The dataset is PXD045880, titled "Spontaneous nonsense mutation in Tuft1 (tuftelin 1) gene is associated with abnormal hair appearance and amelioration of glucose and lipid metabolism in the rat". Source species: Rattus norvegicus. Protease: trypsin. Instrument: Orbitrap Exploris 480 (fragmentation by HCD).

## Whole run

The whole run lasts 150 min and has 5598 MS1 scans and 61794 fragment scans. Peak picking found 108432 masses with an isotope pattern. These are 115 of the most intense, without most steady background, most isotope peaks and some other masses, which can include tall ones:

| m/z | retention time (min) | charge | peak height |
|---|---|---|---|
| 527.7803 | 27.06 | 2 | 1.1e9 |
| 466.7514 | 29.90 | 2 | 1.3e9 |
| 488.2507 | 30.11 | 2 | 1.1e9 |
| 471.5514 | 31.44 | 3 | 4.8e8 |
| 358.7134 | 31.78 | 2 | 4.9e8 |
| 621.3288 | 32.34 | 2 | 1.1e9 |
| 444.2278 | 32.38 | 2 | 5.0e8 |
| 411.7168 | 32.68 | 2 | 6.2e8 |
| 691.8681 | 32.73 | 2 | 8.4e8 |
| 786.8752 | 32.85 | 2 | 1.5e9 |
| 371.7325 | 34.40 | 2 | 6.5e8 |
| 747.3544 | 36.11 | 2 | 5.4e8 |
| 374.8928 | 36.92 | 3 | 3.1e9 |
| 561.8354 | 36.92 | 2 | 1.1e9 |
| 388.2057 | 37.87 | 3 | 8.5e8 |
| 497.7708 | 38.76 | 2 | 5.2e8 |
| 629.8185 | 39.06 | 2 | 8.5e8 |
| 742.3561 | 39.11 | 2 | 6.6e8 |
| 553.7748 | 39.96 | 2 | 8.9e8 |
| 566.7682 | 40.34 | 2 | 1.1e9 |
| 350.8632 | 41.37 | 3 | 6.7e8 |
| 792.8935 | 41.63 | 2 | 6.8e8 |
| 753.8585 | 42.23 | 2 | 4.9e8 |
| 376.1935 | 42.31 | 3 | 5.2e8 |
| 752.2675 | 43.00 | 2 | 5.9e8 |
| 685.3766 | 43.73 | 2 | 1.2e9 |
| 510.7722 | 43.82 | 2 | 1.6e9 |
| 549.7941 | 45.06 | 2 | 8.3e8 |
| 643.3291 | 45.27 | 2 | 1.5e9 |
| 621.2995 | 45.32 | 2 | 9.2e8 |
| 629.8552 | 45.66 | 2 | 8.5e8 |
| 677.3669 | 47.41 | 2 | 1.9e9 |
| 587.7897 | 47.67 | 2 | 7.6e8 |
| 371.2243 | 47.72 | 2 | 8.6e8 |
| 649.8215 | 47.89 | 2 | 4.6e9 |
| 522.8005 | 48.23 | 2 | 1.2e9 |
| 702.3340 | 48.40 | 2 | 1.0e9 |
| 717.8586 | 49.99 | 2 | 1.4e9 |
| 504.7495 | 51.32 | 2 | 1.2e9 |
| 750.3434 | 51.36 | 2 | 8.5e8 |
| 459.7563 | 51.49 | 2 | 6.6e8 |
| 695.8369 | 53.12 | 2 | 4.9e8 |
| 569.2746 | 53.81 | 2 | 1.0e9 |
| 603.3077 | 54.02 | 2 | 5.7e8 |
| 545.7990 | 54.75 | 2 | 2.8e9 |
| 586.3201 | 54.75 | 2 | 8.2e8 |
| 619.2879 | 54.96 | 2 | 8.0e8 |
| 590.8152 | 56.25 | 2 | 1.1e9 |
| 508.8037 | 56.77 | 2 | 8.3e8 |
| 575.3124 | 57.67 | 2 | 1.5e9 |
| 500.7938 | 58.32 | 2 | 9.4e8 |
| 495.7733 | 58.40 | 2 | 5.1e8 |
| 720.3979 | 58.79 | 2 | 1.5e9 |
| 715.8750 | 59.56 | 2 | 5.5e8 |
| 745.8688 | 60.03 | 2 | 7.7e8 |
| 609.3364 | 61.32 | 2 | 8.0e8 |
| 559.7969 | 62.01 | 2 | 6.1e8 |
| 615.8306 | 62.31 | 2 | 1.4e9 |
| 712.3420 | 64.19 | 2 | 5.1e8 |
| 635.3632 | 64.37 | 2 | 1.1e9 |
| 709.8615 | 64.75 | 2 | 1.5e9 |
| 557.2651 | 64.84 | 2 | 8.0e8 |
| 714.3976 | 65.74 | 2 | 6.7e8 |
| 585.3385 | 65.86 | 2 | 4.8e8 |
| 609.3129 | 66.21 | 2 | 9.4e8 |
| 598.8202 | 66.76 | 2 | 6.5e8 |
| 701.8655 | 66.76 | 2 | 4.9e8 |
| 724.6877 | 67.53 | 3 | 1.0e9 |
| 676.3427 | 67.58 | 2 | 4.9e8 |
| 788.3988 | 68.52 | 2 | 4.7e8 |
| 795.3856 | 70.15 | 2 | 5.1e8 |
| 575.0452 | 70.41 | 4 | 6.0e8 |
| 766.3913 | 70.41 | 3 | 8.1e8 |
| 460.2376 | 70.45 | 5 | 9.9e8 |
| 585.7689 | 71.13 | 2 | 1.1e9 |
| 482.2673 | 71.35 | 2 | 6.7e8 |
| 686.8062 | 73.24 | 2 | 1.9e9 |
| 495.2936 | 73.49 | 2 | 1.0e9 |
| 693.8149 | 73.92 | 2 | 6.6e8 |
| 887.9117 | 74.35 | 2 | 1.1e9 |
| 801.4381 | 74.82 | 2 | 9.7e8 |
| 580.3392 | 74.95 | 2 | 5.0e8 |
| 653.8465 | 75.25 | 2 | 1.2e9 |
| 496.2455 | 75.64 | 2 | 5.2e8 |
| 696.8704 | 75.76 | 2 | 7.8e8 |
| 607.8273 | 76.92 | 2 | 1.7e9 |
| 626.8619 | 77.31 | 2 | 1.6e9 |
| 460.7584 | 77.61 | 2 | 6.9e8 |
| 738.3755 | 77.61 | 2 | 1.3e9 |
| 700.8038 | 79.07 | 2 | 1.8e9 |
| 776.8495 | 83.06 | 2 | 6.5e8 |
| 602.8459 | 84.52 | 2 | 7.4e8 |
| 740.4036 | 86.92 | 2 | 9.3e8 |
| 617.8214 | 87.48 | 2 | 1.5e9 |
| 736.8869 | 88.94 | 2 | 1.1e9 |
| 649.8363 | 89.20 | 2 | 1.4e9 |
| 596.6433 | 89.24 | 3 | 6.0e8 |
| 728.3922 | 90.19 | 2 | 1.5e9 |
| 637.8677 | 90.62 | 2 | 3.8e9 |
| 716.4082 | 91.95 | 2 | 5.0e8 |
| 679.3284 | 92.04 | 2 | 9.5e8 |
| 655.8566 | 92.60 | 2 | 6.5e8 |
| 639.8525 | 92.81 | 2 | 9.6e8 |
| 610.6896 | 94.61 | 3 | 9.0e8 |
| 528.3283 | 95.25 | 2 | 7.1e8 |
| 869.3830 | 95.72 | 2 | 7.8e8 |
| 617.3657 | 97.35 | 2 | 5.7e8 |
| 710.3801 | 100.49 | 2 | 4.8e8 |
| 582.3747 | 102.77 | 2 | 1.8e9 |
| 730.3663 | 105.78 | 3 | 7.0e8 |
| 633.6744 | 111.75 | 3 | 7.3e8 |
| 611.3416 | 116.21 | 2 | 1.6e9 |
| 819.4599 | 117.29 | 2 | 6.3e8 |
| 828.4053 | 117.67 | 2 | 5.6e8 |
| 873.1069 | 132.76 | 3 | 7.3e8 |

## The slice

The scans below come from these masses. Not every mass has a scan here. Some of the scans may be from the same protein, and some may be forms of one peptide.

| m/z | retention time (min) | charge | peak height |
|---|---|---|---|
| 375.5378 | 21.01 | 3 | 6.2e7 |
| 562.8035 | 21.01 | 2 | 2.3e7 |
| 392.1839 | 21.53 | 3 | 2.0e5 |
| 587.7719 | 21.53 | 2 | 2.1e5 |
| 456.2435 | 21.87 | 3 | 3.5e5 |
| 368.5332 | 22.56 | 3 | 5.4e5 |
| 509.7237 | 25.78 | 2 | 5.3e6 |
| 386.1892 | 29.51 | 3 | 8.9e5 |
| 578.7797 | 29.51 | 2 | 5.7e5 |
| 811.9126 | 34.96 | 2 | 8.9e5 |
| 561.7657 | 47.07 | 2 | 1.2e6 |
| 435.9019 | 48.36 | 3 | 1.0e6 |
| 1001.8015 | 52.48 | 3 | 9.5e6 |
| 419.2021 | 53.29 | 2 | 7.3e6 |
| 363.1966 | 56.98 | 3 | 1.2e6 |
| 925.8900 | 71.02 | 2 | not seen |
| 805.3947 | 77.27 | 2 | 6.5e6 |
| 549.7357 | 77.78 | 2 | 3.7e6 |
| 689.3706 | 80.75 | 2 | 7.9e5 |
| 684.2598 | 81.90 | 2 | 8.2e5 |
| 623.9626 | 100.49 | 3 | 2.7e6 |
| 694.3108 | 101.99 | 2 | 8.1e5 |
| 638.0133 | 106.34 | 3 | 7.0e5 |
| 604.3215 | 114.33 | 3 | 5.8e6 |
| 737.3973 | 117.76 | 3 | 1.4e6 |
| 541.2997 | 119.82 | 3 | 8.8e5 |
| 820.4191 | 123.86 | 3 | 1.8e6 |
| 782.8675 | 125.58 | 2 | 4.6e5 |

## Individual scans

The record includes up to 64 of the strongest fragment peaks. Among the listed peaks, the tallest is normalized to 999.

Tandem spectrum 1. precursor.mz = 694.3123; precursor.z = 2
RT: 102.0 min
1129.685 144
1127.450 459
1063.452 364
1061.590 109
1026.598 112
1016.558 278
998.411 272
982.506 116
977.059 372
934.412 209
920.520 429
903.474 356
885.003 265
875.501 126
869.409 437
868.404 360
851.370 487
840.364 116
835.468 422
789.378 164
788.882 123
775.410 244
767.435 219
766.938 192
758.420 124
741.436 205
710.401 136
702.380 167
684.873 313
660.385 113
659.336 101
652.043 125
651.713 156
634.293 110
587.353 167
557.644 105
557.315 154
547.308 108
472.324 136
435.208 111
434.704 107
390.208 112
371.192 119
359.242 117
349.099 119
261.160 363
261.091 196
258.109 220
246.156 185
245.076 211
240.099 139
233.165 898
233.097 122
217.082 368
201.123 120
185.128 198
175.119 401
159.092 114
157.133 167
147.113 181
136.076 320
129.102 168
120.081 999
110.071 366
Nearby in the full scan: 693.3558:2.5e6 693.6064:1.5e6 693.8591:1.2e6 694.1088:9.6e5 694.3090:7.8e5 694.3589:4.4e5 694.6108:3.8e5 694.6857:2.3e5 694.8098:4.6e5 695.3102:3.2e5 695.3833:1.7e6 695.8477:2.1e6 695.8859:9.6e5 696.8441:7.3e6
Sequence: FLEM[Oxidation]C[Methylthio]DDLLAR (prob. 99%)
Protein: Heat shock 70 kDa protein 4 (Hspa4, O88600)
Annotation: 175.119 y1, 246.156 y2, 359.242 y3, 472.324 y4, 587.353 y5, 702.380 y6, 851.370 y7, 998.411 y8, 1127.450 y9, 261.160 b2, 390.208 b3, 934.412 y8-64, 1063.452 y9-64, 233.165 a2, 120.081 immonium F

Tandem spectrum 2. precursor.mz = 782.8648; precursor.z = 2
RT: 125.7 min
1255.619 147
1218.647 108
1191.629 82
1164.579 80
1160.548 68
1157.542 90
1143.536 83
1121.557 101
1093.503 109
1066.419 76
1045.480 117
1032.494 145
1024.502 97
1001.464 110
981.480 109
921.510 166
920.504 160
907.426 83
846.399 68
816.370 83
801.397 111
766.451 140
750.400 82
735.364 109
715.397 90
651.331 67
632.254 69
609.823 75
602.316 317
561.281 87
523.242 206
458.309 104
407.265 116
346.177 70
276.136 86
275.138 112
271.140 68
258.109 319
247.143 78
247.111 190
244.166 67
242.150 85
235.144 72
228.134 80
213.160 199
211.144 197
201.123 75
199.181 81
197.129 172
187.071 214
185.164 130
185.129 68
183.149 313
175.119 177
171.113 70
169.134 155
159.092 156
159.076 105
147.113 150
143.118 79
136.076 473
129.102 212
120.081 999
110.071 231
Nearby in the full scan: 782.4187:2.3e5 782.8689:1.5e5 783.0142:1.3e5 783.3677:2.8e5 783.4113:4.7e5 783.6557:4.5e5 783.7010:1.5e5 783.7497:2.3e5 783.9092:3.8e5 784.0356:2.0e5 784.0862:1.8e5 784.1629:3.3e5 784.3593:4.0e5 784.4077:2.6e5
Sequence: DAAFQSVLTHVC[Methylthio]LD (prob. 90%)
Protein: Outer mitochondrial transmembrane helix translocase (Atad1, Q505J9)
Annotation: 632.254 y5, 846.399 y7, 1032.494 y9, 1160.548 y10, 187.071 b2, 258.109 b3, 1143.536 y10-17, 159.076 a2, 110.071 immonium H, 120.081 immonium F

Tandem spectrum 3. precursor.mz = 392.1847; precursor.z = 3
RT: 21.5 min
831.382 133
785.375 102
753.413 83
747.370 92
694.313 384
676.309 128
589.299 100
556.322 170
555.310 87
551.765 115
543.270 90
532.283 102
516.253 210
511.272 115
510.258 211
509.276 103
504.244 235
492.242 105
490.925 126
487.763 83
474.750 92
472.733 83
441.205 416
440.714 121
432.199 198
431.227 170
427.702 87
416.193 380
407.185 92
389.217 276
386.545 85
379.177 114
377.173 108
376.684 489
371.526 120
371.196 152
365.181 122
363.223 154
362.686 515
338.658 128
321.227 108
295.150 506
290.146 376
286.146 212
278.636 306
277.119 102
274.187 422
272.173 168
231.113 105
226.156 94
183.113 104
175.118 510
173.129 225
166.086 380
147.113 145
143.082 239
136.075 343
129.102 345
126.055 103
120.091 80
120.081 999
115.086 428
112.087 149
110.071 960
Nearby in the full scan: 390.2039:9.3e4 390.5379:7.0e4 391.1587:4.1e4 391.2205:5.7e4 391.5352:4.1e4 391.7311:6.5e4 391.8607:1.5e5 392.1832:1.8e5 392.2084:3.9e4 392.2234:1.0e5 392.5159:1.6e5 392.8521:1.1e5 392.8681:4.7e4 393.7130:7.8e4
Sequence: RHHTGYEQF (prob. 98%)
Protein: Lysosome-associated membrane glycoprotein 2 (Lamp2, P17046)
Annotation: 166.086 y1, 431.227 b3, 532.283 b4, 589.299 b5, 295.150 b5^2, 376.684 b6^2, 441.205 b7^2, 277.119 y2-17, 286.146 b5-18^2, 432.199 b7-18^2, 110.071 immonium H, 112.087 immonium R-17, 120.081 immonium F, 136.075 immonium Y

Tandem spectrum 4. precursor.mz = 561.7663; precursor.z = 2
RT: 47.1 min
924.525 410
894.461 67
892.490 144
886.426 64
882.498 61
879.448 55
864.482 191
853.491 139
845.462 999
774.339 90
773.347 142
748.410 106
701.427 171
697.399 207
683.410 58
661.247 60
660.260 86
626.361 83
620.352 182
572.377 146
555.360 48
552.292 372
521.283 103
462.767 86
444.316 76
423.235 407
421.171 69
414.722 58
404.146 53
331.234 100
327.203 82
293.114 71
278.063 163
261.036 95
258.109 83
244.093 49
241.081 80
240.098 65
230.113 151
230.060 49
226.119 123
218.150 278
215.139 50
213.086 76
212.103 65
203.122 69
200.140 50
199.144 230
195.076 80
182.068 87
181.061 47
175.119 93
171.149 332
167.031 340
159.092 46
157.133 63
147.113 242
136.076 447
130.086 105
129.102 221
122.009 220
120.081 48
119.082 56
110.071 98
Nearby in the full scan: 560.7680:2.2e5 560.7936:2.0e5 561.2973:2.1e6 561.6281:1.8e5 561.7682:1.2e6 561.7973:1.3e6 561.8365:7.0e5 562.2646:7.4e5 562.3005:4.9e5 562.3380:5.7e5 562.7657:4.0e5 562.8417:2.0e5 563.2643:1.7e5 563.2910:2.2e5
Sequence: C[Methylthio]QPQVQAFR (prob. 99%)
Protein: Chchd8 protein (Coa4, A0A8I6GLA4)
Annotation: 175.119 y1, 521.283 y4, 620.352 y5, 748.410 y6, 845.462 y7, 423.235 y7^2, 278.063 b2, 414.722 y7-17^2, 261.036 b2-17, 122.009 a1, 120.081 immonium F

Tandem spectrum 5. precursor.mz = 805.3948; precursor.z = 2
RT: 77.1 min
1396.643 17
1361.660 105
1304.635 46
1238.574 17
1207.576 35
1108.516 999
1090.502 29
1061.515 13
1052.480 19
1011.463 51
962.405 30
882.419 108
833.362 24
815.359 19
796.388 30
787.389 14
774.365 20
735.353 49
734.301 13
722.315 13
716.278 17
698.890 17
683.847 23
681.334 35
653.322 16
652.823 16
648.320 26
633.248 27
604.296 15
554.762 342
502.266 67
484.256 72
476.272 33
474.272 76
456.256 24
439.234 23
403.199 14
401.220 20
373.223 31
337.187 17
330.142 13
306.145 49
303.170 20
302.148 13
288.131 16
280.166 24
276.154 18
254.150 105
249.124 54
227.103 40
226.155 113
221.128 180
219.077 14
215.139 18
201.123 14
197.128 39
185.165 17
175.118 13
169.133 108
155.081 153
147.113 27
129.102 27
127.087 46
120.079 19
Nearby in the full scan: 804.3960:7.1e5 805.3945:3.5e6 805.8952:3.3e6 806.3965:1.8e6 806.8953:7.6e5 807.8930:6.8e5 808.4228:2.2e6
Sequence: TFGPVPEFSGDTVEK (prob. 99%)
Protein: Lambda-crystallin homolog (Cryl1, Q811X6)
Annotation: 147.113 y1, 276.154 y2, 476.272 y4, 648.320 y6, 735.353 y7, 882.419 y8, 1011.463 y9, 1108.516 y10, 554.762 y10^2, 1207.576 y11, 604.296 y11^2, 1304.635 y12, 652.823 y12^2, 1361.660 y13, 681.334 y13^2, 249.124 b2, 306.145 b3, 403.199 b4, 502.266 b5, 129.102 y1-18, 1090.502 y10-18, 288.131 b3-18, 484.256 b5-18, 221.128 a2, 474.272 a5, 796.388 precursor-18^2, 127.087 int. GP-28, 155.081 int. GP, 169.133 int. PV-28, 197.128 int. PV, 201.123 int. TV, 227.103 int. PE, 254.150 int. GPV, 302.148 int. FGP, 401.220 int. FGPV, 633.248 int. PEFSGD, 120.079 immonium F, 653.322 y12^2 M+1

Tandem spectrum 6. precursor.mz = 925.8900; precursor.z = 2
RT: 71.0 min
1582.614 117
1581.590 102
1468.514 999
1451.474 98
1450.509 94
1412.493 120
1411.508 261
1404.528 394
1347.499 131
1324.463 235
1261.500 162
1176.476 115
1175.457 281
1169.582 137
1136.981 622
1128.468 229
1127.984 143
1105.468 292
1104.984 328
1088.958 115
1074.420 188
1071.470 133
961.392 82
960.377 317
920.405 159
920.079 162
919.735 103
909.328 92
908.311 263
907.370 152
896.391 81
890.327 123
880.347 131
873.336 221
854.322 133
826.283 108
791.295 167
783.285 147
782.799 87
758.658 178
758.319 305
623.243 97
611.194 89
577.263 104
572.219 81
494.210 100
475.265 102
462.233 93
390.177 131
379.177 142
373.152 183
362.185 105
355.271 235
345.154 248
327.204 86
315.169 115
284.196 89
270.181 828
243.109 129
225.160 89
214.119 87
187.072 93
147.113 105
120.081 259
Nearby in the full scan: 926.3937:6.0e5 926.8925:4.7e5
Sequence: VGLIGSC[Methylthio]TNSSYEDM[Oxidation]GR (prob. 99%)
Protein: Aconitate hydratase, mitochondrial (Aco2, Q9ER34)
Annotation: 379.177 y3, 494.210 y4, 623.243 y5, 873.336 y7, 960.377 y8, 1074.420 y9, 1175.457 y10, 1324.463 y11, 1411.508 y12, 1468.514 y13, 1581.590 y14, 791.295 y14^2, 270.181 b3, 1347.499 y12-64, 1450.509 y13-18, 1451.474 y13-17, 782.799 y14-17^2, 284.196 int. GLI

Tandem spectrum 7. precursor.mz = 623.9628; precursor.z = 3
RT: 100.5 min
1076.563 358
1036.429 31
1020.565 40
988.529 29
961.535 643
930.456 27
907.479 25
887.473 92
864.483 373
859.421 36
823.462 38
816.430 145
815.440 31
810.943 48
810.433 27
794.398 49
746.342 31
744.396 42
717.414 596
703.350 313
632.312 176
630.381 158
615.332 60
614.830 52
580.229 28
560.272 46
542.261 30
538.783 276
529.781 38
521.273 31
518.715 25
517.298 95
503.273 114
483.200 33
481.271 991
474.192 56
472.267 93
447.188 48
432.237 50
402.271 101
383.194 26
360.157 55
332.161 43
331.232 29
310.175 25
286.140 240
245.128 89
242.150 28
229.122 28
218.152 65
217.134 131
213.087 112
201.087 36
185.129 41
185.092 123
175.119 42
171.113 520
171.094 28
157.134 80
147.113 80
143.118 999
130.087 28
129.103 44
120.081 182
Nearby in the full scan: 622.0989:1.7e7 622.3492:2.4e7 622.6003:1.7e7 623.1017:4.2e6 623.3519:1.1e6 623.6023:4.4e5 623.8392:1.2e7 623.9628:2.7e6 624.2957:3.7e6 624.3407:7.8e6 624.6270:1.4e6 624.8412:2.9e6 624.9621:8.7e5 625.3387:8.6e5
Sequence: AVC[Methylthio]M[Oxidation]LSNTTAIAEAWAR (prob. 99%)
Protein: Tubulin alpha-1B chain (Tuba1b, Q6P9V9) (or a close relative)
Annotation: 175.119 y1, 432.237 y3, 503.273 y4, 632.312 y5, 703.350 y6, 816.430 y7, 887.473 y8, 988.529 y9, 171.113 b2, 580.229 b5, 1036.429 b10-18, 143.118 a2
Further peaks fit a co-eluting peptide: GIDPFSLDALAK, charge 2, m/z 623.84; its peaks: 147.113 y1, 218.152 y2, 286.140 b3, 331.232 y3, 383.194 b4, 402.271 y4, 517.298 y5, 630.381 y6, 717.414 y7, 864.483 y8, 961.535 y9, 1076.563 y10

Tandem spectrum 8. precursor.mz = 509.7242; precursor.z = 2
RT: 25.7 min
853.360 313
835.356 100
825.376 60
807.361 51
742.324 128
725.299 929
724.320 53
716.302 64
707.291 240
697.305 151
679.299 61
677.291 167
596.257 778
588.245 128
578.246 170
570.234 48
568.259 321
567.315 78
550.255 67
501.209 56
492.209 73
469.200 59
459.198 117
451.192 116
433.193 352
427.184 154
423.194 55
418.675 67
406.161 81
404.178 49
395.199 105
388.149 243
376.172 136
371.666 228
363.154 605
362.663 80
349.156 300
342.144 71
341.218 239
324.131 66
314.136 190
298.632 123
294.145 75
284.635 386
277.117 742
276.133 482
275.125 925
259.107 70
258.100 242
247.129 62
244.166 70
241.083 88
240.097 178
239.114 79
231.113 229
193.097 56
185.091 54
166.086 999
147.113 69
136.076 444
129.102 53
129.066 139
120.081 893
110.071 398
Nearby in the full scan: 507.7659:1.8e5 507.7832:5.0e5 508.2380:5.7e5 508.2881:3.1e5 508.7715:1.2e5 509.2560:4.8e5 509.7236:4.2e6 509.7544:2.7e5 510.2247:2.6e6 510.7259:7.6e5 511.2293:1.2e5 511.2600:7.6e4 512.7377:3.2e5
Against scan 3, this peptide measures about 156.10 Da lighter. The peaks in common include that scan's y1. Moved by the same mass, divided by the ion's charge: that scan's b3 to 275.125 (b2 here), b5 to 433.193 (b4 here), b6^2 to 298.632 (b5^2 here), b7^2 to 363.154 (b6^2 here).
Sequence: HHTGYEQF (prob. 99%)
Protein: Lysosome-associated membrane glycoprotein 2 (Lamp2, P17046)
Annotation: 166.086 y1, 294.145 y2, 275.125 b2, 376.172 b3, 433.193 b4, 596.257 b5, 298.632 b5^2, 725.299 b6, 363.154 b6^2, 853.360 b7, 427.184 b7^2, 276.133 y2-18, 277.117 y2-17, 406.161 y3-17, 578.246 b5-18, 707.291 b6-18, 835.356 b7-18, 247.129 a2, 568.259 a5, 697.305 a6, 501.209 precursor-17^2, 239.114 int. HT, 459.198 int. HTGY, 110.071 immonium H, 120.081 immonium F, 136.076 immonium Y

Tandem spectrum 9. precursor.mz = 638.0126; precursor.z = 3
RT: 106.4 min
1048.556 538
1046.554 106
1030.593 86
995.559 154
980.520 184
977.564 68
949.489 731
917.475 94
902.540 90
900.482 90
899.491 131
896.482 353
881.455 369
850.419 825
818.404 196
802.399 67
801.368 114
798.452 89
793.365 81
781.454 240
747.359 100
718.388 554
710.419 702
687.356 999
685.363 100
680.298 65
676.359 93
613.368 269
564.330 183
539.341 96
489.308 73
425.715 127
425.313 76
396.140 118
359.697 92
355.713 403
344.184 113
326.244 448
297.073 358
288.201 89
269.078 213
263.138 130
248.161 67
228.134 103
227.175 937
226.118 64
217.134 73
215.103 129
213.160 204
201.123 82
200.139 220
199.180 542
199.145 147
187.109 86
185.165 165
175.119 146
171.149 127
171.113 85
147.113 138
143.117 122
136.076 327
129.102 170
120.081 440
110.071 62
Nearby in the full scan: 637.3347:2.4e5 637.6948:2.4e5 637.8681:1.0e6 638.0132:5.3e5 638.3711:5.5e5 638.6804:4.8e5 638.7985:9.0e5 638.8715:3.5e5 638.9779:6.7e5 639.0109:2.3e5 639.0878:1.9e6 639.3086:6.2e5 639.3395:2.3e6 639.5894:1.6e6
Sequence: NINEYLAVVDAPPVELR (prob. 99%)
Protein: FAD-dependent oxidoreductase domain-containing protein 1 (Foxred1, A6JYJ8)
Annotation: 175.119 y1, 288.201 y2, 613.368 y5, 710.419 y6, 355.713 y6^2, 781.454 y7, 896.482 y8, 995.559 y9, 899.491 y16^2, 228.134 b2, 747.359 b6, 818.404 b7, 917.475 b8, 801.368 b7-17, 200.139 a2, 136.076 immonium Y
Further peaks fit a co-eluting peptide: LLVVYPWTQR, charge 2, m/z 637.87; its peaks: 227.175 b2, 326.244 b3, 425.313 b4, 687.356 y5, 850.419 y6, 949.489 y7, 1048.556 y8

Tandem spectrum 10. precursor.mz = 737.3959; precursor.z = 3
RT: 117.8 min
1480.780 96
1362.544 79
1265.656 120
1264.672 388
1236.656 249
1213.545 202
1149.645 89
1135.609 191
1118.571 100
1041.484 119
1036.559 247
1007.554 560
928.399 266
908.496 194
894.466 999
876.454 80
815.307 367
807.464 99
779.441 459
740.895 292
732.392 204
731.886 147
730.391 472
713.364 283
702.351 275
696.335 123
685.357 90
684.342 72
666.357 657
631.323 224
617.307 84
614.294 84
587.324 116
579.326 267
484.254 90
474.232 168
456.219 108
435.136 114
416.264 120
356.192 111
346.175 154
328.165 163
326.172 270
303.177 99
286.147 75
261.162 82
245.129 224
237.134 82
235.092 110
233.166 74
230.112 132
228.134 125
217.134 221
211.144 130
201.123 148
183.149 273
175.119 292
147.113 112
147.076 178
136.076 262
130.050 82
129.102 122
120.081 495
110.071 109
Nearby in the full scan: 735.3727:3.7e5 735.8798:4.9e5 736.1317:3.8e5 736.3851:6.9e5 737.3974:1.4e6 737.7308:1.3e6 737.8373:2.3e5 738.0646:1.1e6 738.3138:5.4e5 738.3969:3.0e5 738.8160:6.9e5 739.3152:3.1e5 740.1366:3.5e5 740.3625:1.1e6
Sequence: LNQQFVPFTQLDLSYLQR (prob. 99%)
Protein: Alpha-1,3-mannosyl-glycoprotein 2-beta-N-acetylglucosaminyltransferase (Mgat1, Q09325)
Annotation: 175.119 y1, 303.177 y2, 416.264 y3, 579.326 y4, 666.357 y5, 779.441 y6, 894.466 y7, 1007.554 y8, 1135.609 y9, 1236.656 y10, 1480.780 y12, 740.895 y12^2, 228.134 b2, 356.192 b3, 484.254 b4, 631.323 b5, 730.391 b6, 286.147 y2-17, 876.454 y7-18, 1118.571 y9-17, 731.886 y12-18^2, 614.294 b5-17, 713.364 b6-17, 201.123 int. LS, 217.134 int. PF-28, 230.112 int. TQ, 245.129 int. PF, 328.165 int. PFT-18, 346.175 int. PFT, 474.232 int. PFTQ, 702.351 int. PFTQLD, 120.081 immonium F, 136.076 immonium Y, 732.392 y12-18^2 M+1

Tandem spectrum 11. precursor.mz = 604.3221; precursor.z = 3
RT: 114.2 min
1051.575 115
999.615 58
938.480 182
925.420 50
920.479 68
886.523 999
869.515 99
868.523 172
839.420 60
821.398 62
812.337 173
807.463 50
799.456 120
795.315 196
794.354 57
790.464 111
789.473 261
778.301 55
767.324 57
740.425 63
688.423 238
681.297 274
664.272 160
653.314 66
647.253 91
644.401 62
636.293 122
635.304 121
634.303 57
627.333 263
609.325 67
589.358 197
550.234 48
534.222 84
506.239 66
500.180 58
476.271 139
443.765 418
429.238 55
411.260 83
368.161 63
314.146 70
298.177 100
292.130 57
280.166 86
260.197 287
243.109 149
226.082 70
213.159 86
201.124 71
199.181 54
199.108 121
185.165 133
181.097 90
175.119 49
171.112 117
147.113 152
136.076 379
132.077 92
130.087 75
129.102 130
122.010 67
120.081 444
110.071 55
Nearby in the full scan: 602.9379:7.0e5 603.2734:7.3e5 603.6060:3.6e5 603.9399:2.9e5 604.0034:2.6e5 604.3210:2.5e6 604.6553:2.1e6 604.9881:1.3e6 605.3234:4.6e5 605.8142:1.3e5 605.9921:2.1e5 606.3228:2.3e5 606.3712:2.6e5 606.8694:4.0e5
Sequence: NQAGYFMLPTVITDIK (prob. 99%)
Protein: 2-aminomuconic semialdehyde dehydrogenase (Aldh8a1, D3ZXY4)
Annotation: 147.113 y1, 260.197 y2, 476.271 y4, 589.358 y5, 688.423 y6, 789.473 y7, 886.523 y8, 443.765 y8^2, 999.615 y9, 243.109 b2, 314.146 b3, 681.297 b6, 812.337 b7, 925.420 b8, 129.102 y1-18, 130.087 y1-17, 868.523 y8-18, 226.082 b2-17, 664.272 b6-17, 795.315 b7-17, 171.112 int. PT-28, 181.097 int. PT-18, 185.165 int. VI-28, 199.108 int. PT, 201.124 int. TV, 213.159 int. VI, 280.166 int. PTV-18, 292.130 int. AGY, 298.177 int. PTV, 368.161 int. GYF, 411.260 int. LPTV, 429.238 int. VITD, 627.333 int. PTVITD, 120.081 immonium F, 136.076 immonium Y

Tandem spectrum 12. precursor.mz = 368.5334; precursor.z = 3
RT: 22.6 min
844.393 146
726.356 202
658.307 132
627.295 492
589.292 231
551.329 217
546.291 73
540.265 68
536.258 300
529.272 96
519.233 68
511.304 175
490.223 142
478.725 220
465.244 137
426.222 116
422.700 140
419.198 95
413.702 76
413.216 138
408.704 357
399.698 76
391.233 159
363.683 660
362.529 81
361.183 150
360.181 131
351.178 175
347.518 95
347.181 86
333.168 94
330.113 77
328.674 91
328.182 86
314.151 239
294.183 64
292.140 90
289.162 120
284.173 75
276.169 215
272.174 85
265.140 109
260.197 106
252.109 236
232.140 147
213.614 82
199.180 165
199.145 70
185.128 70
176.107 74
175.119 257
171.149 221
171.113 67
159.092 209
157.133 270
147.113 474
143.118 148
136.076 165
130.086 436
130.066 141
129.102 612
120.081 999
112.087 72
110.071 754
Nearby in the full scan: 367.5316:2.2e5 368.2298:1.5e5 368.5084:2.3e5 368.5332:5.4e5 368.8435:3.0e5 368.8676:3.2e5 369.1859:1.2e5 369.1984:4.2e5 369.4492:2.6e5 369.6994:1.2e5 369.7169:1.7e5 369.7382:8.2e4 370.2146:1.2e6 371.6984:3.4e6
Sequence: RKEDEWIK (prob. 99%)
Protein: Ubiquitin carboxyl-terminal hydrolase (Usp14, Q5U2N2)
Annotation: 147.113 y1, 260.197 y2, 529.272 b4, 265.140 b4^2, 844.393 b6, 422.700 b6^2, 129.102 y1-18, 130.086 y1-17, 465.244 y7-18^2, 362.529 precursor-18^3, 112.087 immonium R-17, 159.092 immonium W
Further peaks fit a co-eluting peptide: FTEHVEEGR, charge 3, m/z 368.51; its peaks: 175.119 y1, 232.140 y2, 361.183 y3, 490.223 y4, 589.292 y5, 726.356 y6

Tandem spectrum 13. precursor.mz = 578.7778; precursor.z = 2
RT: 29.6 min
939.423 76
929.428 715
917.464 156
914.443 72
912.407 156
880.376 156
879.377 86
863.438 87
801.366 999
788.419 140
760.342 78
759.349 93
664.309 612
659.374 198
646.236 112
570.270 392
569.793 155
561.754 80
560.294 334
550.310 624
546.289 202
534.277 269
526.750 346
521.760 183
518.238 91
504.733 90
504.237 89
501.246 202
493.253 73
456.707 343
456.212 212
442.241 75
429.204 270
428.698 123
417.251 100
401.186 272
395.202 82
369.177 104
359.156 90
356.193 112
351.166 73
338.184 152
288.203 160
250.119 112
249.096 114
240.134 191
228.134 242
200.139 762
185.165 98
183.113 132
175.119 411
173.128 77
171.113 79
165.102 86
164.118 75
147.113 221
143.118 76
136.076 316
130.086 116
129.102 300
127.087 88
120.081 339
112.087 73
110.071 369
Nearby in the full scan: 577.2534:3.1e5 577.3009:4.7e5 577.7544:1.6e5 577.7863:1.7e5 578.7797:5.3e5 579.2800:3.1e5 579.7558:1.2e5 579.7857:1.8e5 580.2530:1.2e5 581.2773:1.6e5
Sequence: NLQHYYYR (prob. 90%)
Protein: N-sulfoglucosamine sulfohydrolase (Sgsh, A0A8I5ZZ84)
Annotation: 175.119 y1, 338.184 y2, 501.246 y3, 664.309 y4, 801.366 y5, 401.186 y5^2, 929.428 y6, 521.760 y7^2, 228.134 b2, 356.193 b3, 493.253 b4, 912.407 y6-17, 456.707 y6-17^2, 200.139 a2, 570.270 precursor-17^2, 110.071 immonium H, 112.087 immonium R-17, 136.076 immonium Y

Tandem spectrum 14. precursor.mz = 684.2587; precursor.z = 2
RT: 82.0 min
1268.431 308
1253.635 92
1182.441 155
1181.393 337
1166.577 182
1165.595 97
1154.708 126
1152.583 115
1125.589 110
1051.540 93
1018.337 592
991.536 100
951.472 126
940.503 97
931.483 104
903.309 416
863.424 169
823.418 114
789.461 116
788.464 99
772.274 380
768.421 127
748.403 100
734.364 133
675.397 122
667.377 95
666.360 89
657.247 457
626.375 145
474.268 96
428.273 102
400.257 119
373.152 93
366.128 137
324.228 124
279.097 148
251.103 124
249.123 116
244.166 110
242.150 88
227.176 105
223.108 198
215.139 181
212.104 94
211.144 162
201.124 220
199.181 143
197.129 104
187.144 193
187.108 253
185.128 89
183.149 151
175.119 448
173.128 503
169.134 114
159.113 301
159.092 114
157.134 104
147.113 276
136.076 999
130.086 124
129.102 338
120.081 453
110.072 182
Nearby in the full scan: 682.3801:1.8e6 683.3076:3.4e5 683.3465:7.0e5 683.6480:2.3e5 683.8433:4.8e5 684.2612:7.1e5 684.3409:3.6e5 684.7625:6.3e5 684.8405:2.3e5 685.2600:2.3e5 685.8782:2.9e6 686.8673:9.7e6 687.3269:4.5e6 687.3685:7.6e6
Sequence: VSYDMDGFC[Methylthio]ER (prob. 99%)
Protein: Unconventional myosin-Ie (Myo1e, Q63356)
Annotation: 175.119 y1, 657.247 y5, 772.274 y6, 903.309 y7, 1018.337 y8, 1181.393 y9, 1268.431 y10, 187.108 b2, 159.113 a2, 223.108 int. SY-28, 251.103 int. SY, 279.097 int. YD, 366.128 int. SYD, 120.081 immonium F, 136.076 immonium Y

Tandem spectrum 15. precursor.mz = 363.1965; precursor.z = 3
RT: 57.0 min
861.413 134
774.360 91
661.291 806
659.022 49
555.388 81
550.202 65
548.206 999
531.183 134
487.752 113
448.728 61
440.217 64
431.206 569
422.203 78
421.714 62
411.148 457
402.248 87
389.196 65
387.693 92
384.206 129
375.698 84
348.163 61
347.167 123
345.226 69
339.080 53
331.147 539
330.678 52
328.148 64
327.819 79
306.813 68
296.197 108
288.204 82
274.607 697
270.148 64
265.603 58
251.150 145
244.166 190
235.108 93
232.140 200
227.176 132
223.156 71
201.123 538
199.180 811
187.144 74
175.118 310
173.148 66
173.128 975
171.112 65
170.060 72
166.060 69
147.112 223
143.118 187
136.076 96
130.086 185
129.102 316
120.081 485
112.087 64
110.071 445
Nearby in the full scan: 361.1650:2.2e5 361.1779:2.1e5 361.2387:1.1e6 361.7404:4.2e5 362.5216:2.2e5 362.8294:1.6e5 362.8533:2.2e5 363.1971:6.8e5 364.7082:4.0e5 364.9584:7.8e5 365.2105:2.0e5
Sequence: LISIIHSC[Methylthio]R (prob. 99%)
Protein: Extended synaptotagmin-1 (Esyt1, Q9Z1X1)
Annotation: 175.118 y1, 411.148 y3, 548.206 y4, 274.607 y4^2, 661.291 y5, 331.147 y5^2, 774.360 y6, 387.693 y6^2, 861.413 y7, 431.206 y7^2, 487.752 y8^2, 227.176 b2, 531.183 y4-17, 265.603 y4-18^2, 422.203 y7-18^2, 296.197 b3-18, 199.180 a2, 173.128 int. IS-28, 201.123 int. IS, 223.156 int. IH-28, 251.150 int. IH, 110.071 immonium H, 112.087 immonium R-17

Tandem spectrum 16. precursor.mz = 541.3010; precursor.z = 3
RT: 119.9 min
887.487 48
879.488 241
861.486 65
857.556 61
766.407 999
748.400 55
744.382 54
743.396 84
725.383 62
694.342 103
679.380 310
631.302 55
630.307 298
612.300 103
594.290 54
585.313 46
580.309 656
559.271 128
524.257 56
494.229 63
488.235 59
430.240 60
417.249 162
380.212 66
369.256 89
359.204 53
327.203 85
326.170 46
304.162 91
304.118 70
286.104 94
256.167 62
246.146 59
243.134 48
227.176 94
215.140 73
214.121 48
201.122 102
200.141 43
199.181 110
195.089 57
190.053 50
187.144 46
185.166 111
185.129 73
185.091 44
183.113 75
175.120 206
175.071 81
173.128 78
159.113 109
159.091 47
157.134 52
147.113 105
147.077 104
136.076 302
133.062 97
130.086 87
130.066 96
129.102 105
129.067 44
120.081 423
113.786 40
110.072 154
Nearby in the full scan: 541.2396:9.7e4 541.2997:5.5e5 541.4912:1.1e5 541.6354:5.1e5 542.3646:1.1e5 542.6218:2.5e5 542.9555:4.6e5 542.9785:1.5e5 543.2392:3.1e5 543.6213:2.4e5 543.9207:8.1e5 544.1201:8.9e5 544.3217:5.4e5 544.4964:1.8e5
Sequence: SSELAAALLSVYLER (prob. 99%)
Protein: Extended synaptotagmin-1 (Esyt1, Q9Z1X1)
Annotation: 175.120 y1, 304.162 y2, 417.249 y3, 580.309 y4, 679.380 y5, 766.407 y6, 879.488 y7, 175.071 b2, 304.118 b3, 488.235 b5, 559.271 b6, 630.307 b7, 743.396 b8, 748.400 y6-18, 861.486 y7-18, 286.104 b3-18, 612.300 b7-18, 725.383 b8-18, 147.077 a2, 157.134 int. LA-28, 173.128 int. LS-28, 183.113 int. LS-18, 185.129 int. LA, 199.181 int. LL-28, 201.122 int. LS, 214.121 int. AAA, 215.140 int. EL-28, 227.176 int. LL, 243.134 int. EL, 256.167 int. LAA, 327.203 int. LAAA, 136.076 immonium Y

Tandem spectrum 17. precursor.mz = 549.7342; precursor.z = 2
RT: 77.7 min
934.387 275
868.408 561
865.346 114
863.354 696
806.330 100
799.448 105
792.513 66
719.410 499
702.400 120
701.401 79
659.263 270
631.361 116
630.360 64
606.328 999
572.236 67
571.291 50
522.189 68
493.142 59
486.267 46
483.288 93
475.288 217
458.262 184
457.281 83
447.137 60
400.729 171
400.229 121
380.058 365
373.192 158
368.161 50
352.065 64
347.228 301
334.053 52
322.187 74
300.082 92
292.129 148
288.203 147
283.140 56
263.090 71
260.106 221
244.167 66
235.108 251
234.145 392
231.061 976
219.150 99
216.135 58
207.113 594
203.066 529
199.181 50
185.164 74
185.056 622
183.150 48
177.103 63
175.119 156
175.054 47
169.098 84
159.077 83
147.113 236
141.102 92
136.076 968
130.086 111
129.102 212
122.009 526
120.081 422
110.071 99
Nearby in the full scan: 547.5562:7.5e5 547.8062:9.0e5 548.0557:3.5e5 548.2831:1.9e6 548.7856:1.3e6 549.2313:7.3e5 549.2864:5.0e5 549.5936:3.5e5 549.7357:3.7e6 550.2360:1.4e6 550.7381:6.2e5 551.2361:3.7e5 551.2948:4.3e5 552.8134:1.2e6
Sequence: DDC[Methylthio]LMQLSK (prob. 99%)
Protein: Lambda-crystallin homolog (Cryl1, Q811X6)
Annotation: 147.113 y1, 234.145 y2, 347.228 y3, 475.288 y4, 606.328 y5, 719.410 y6, 868.408 y7, 231.061 b2, 380.058 b3, 493.142 b4, 129.102 y1-18, 130.086 y1-17, 216.135 y2-18, 457.281 y4-18, 458.262 y4-17, 701.401 y6-18, 203.066 a2, 352.065 a3, 260.106 int. MQ, 263.090 int. C[Methylthio]L, 373.192 int. LMQ, 522.189 int. C[Methylthio]LMQ

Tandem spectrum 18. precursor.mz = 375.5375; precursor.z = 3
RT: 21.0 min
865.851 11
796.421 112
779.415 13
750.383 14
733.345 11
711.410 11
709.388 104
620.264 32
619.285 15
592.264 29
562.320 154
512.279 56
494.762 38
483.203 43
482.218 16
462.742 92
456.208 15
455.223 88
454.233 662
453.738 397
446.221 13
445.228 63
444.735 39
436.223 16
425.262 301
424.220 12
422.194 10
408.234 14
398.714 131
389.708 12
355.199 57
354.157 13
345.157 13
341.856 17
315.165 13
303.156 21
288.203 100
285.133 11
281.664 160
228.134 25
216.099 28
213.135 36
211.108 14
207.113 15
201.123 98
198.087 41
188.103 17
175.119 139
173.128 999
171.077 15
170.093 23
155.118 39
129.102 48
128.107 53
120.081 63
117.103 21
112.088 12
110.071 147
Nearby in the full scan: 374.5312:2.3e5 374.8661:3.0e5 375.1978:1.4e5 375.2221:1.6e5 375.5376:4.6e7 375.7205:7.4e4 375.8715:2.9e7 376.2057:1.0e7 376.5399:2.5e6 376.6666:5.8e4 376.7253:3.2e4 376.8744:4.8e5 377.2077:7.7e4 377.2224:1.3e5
Sequence: TVQSFHHLR (prob. 99%)
Protein: Sterol-4-alpha-carboxylate 3-dehydrogenase, decarboxylating (Nsdhl, Q5PPL3)
Annotation: 175.119 y1, 288.203 y2, 425.262 y3, 213.135 y3^2, 562.320 y4, 281.664 y4^2, 709.388 y5, 355.199 y5^2, 796.421 y6, 398.714 y6^2, 462.742 y7^2, 512.279 y8^2, 341.856 y8^3, 201.123 b2, 408.234 y3-17, 389.708 y6-18^2, 453.738 y7-18^2, 454.233 y7-17^2, 173.128 a2, 188.103 int. QS-28, 198.087 int. QS-18, 216.099 int. QS, 228.134 int. VQ, 285.133 int. FH, 315.165 int. VQS, 422.194 int. FHH, 110.071 immonium H, 112.088 immonium R-17, 120.081 immonium F

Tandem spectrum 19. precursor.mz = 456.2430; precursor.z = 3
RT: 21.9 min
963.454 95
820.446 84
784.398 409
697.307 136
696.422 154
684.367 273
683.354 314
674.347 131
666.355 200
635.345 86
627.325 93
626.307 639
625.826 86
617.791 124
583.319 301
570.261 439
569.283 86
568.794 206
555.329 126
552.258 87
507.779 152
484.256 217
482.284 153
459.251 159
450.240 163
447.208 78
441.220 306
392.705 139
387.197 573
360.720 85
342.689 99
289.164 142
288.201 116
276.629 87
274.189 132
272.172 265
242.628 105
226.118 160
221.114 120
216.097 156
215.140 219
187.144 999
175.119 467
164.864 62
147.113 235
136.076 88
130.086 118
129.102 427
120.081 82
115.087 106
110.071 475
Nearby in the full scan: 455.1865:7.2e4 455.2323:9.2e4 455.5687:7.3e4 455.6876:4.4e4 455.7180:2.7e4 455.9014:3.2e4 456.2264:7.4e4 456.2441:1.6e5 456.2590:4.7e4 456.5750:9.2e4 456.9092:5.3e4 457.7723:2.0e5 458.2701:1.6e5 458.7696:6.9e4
Sequence: RTEPVTLEHER (prob. 99%)
Protein: Lysophosphatidylserine lipase ABHD12 (Abhd12, Q6AYT7)
Annotation: 175.119 y1, 441.220 y3, 221.114 y3^2, 570.261 y4, 683.354 y5, 784.398 y6, 392.705 y6^2, 387.197 b3, 484.256 b4, 242.628 b4^2, 583.319 b5, 684.367 b6, 342.689 b6^2, 552.258 y4-18, 276.629 y4-18^2, 666.355 b6-18, 555.329 a5, 450.240 precursor-18^3, 187.144 int. TL-28, 215.140 int. TL, 110.071 immonium H

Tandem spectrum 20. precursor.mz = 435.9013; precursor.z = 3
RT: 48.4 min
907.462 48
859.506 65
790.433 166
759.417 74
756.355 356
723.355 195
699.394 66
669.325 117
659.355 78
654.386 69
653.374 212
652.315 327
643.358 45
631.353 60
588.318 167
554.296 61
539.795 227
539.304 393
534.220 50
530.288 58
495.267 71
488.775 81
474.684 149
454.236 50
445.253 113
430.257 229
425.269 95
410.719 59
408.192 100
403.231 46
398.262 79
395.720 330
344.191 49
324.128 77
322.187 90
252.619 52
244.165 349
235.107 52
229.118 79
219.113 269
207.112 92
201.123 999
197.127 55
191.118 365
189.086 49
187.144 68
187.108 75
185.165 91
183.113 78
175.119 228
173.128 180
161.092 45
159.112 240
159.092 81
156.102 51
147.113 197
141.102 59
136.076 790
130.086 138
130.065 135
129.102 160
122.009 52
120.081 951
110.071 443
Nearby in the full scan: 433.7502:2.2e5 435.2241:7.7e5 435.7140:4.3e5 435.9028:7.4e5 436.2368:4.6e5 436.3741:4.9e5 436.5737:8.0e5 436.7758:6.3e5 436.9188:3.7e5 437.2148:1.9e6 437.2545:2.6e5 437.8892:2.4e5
Sequence: DITSVHLDHLR (prob. 99%)
Protein: [Pyruvate dehydrogenase [acetyl-transferring]]-phosphatase 2, mitochondrial (Pdp2, O88484)
Annotation: 175.119 y1, 425.269 y3, 653.374 y5, 790.433 y6, 395.720 y6^2, 445.253 y7^2, 488.775 y8^2, 539.304 y9^2, 229.118 b2, 530.288 y9-18^2, 201.123 a2, 110.071 immonium H

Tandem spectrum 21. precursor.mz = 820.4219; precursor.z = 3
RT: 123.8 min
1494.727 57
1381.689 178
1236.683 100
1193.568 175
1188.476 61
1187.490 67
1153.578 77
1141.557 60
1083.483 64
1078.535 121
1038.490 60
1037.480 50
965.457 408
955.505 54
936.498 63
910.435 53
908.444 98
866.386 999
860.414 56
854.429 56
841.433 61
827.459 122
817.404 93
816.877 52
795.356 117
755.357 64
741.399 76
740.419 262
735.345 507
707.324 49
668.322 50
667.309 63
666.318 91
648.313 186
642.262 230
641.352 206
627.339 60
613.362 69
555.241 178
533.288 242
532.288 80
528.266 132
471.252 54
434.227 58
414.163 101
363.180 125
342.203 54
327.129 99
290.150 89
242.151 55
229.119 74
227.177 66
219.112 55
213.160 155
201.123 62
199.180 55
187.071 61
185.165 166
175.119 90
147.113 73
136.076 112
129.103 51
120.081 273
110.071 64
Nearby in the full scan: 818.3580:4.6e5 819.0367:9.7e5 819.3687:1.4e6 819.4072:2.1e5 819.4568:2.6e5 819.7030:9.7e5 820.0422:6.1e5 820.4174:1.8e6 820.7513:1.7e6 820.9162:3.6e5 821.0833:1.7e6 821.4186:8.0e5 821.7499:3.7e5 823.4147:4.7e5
Sequence: LVEEGIVSPNDLDLVMSDGLGMR (prob. 90%)
Protein: Lambda-crystallin homolog (Cryl1, Q811X6)
Annotation: 175.119 y1, 363.180 y3, 533.288 y5, 648.313 y6, 735.345 y7, 866.386 y8, 965.457 y9, 1078.535 y10, 1193.568 y11, 860.414 y16^2, 213.160 b2, 342.203 b3, 528.266 b5, 641.352 b6, 740.419 b7, 827.459 b8, 1153.578 b11, 1381.689 b13, 185.165 a2, 187.071 int. EG, 201.123 int. VE-28, 229.119 int. VE, 327.129 int. PND, 414.163 int. SPND, 555.241 int. PNDLD, 668.322 int. PNDLDL

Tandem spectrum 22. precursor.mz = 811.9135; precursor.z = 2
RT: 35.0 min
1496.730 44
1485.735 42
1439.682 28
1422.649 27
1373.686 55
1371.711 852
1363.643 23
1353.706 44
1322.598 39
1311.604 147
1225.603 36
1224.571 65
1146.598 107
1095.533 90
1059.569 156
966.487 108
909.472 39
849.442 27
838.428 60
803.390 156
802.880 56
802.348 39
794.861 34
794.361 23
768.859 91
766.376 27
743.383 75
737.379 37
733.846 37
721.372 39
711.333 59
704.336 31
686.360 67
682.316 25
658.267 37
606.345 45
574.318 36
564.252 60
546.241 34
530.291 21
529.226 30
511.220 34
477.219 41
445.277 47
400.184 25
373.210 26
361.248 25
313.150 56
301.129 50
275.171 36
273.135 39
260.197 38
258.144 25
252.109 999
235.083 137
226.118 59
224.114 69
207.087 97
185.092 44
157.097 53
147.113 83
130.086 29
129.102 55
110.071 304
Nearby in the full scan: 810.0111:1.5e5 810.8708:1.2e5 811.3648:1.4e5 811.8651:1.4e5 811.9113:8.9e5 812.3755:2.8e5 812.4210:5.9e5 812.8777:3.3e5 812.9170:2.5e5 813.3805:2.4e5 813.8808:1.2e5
Sequence: HNPQSPLQDSSATLK (prob. 99%)
Protein: Protein deacetylase HDAC6 (Hdac6, A0A8I6GM68)
Annotation: 147.113 y1, 260.197 y2, 361.248 y3, 606.345 y6, 721.372 y7, 849.442 y8, 1059.569 y10, 530.291 y10^2, 1146.598 y11, 1371.711 y13, 686.360 y13^2, 743.383 y14^2, 252.109 b2, 477.219 b4, 564.252 b5, 1363.643 b13, 682.316 b13^2, 129.102 y1-18, 130.086 y1-17, 1353.706 y13-18, 235.083 b2-17, 546.241 b5-18, 224.114 a2, 803.390 precursor-17^2, 157.097 int. SP-28, 185.092 int. SP, 226.118 int. PQ, 313.150 int. PQS, 373.210 int. SATL, 110.071 immonium H

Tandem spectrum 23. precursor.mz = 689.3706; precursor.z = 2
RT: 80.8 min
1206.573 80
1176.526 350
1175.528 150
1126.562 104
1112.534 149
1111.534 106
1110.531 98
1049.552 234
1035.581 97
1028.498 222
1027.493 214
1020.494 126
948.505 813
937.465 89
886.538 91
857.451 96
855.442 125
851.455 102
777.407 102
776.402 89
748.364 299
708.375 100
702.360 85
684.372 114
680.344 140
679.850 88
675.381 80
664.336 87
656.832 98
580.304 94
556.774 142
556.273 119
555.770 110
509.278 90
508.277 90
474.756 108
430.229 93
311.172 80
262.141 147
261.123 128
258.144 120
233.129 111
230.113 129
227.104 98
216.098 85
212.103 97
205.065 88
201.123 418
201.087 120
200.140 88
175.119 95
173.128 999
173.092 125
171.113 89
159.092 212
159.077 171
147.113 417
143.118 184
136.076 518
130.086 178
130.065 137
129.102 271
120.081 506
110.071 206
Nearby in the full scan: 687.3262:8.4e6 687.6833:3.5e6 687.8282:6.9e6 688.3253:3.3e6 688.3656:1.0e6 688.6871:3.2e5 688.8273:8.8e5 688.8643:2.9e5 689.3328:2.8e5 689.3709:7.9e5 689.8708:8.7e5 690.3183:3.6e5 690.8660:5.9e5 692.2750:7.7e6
Sequence: LSQTPESLDFLK (prob. 90%)
Protein: Unconventional myosin-Ie (Myo1e, Q63356)
Annotation: 147.113 y1, 851.455 y7, 948.505 y8, 474.756 y8^2, 1049.552 y9, 201.123 b2, 430.229 b4, 129.102 y1-18, 130.086 y1-17, 580.304 y10-18^2, 311.172 b3-18, 173.128 a2, 120.081 immonium F

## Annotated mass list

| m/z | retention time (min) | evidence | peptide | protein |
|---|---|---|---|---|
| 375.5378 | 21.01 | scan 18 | TVQSFHHLR | Nsdhl |
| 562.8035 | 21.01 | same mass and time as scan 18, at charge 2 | TVQSFHHLR | Nsdhl |
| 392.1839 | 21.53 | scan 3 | RHHTGYEQF | Lamp2 |
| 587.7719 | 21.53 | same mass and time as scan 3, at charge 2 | RHHTGYEQF | Lamp2 |
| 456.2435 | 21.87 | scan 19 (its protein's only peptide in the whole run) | RTEPVTLEHER | Abhd12 (rests on one peptide) |
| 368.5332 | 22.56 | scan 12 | RKEDEWIK | Usp14 |
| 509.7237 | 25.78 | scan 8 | HHTGYEQF | Lamp2 |
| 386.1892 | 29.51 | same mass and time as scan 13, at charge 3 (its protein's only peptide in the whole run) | NLQHYYYR | Sgsh (rests on one peptide) |
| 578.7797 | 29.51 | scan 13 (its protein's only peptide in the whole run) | NLQHYYYR | Sgsh (rests on one peptide) |
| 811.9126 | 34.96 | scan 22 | HNPQSPLQDSSATLK | Hdac6 |
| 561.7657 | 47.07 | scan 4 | C[Methylthio]QPQVQAFR | Coa4 |
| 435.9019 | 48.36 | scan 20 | DITSVHLDHLR | Pdp2 |
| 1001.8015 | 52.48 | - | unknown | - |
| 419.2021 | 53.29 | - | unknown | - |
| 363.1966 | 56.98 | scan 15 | LISIIHSC[Methylthio]R | Esyt1 |
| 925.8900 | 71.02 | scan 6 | VGLIGSC[Methylthio]TNSSYEDM[Oxidation]GR | Aco2 |
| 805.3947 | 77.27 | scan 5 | TFGPVPEFSGDTVEK | Cryl1 |
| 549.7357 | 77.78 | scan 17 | DDC[Methylthio]LMQLSK | Cryl1 |
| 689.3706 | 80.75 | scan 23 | LSQTPESLDFLK | Myo1e |
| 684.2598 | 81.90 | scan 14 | VSYDMDGFC[Methylthio]ER | Myo1e |
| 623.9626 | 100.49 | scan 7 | AVC[Methylthio]M[Oxidation]LSNTTAIAEAWAR | Tuba1b (or a close relative) |
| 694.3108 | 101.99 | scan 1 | FLEM[Oxidation]C[Methylthio]DDLLAR | Hspa4 |
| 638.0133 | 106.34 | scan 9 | NINEYLAVVDAPPVELR | Foxred1 |
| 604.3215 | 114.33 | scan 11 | NQAGYFMLPTVITDIK | Aldh8a1 |
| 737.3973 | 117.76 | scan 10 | LNQQFVPFTQLDLSYLQR | Mgat1 |
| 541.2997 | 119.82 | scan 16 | SSELAAALLSVYLER | Esyt1 |
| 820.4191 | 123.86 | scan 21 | LVEEGIVSPNDLDLVMSDGLGMR | Cryl1 |
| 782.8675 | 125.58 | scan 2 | DAAFQSVLTHVC[Methylthio]LD | Atad1 |

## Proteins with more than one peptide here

- Scans 3 and 8: 2 peptides of Lysosome-associated membrane glycoprotein 2 (Lamp2, P17046). These scans cover residues 403-411 of its 411 residues.
- Scans 5, 17 and 21: 3 peptides of Lambda-crystallin homolog (Cryl1, Q811X6). These scans cover residues 209-231, 265-279 and 303-311 of its 319 residues.
- Scans 14 and 23: 2 peptides of Unconventional myosin-Ie (Myo1e, Q63356). These scans cover residues 511-521 and 1007-1018 of its 1107 residues.
- Scans 15 and 16: 2 peptides of Extended synaptotagmin-1 (Esyt1, Q9Z1X1). These scans cover residues 781-795 and 972-980 of its 1088 residues.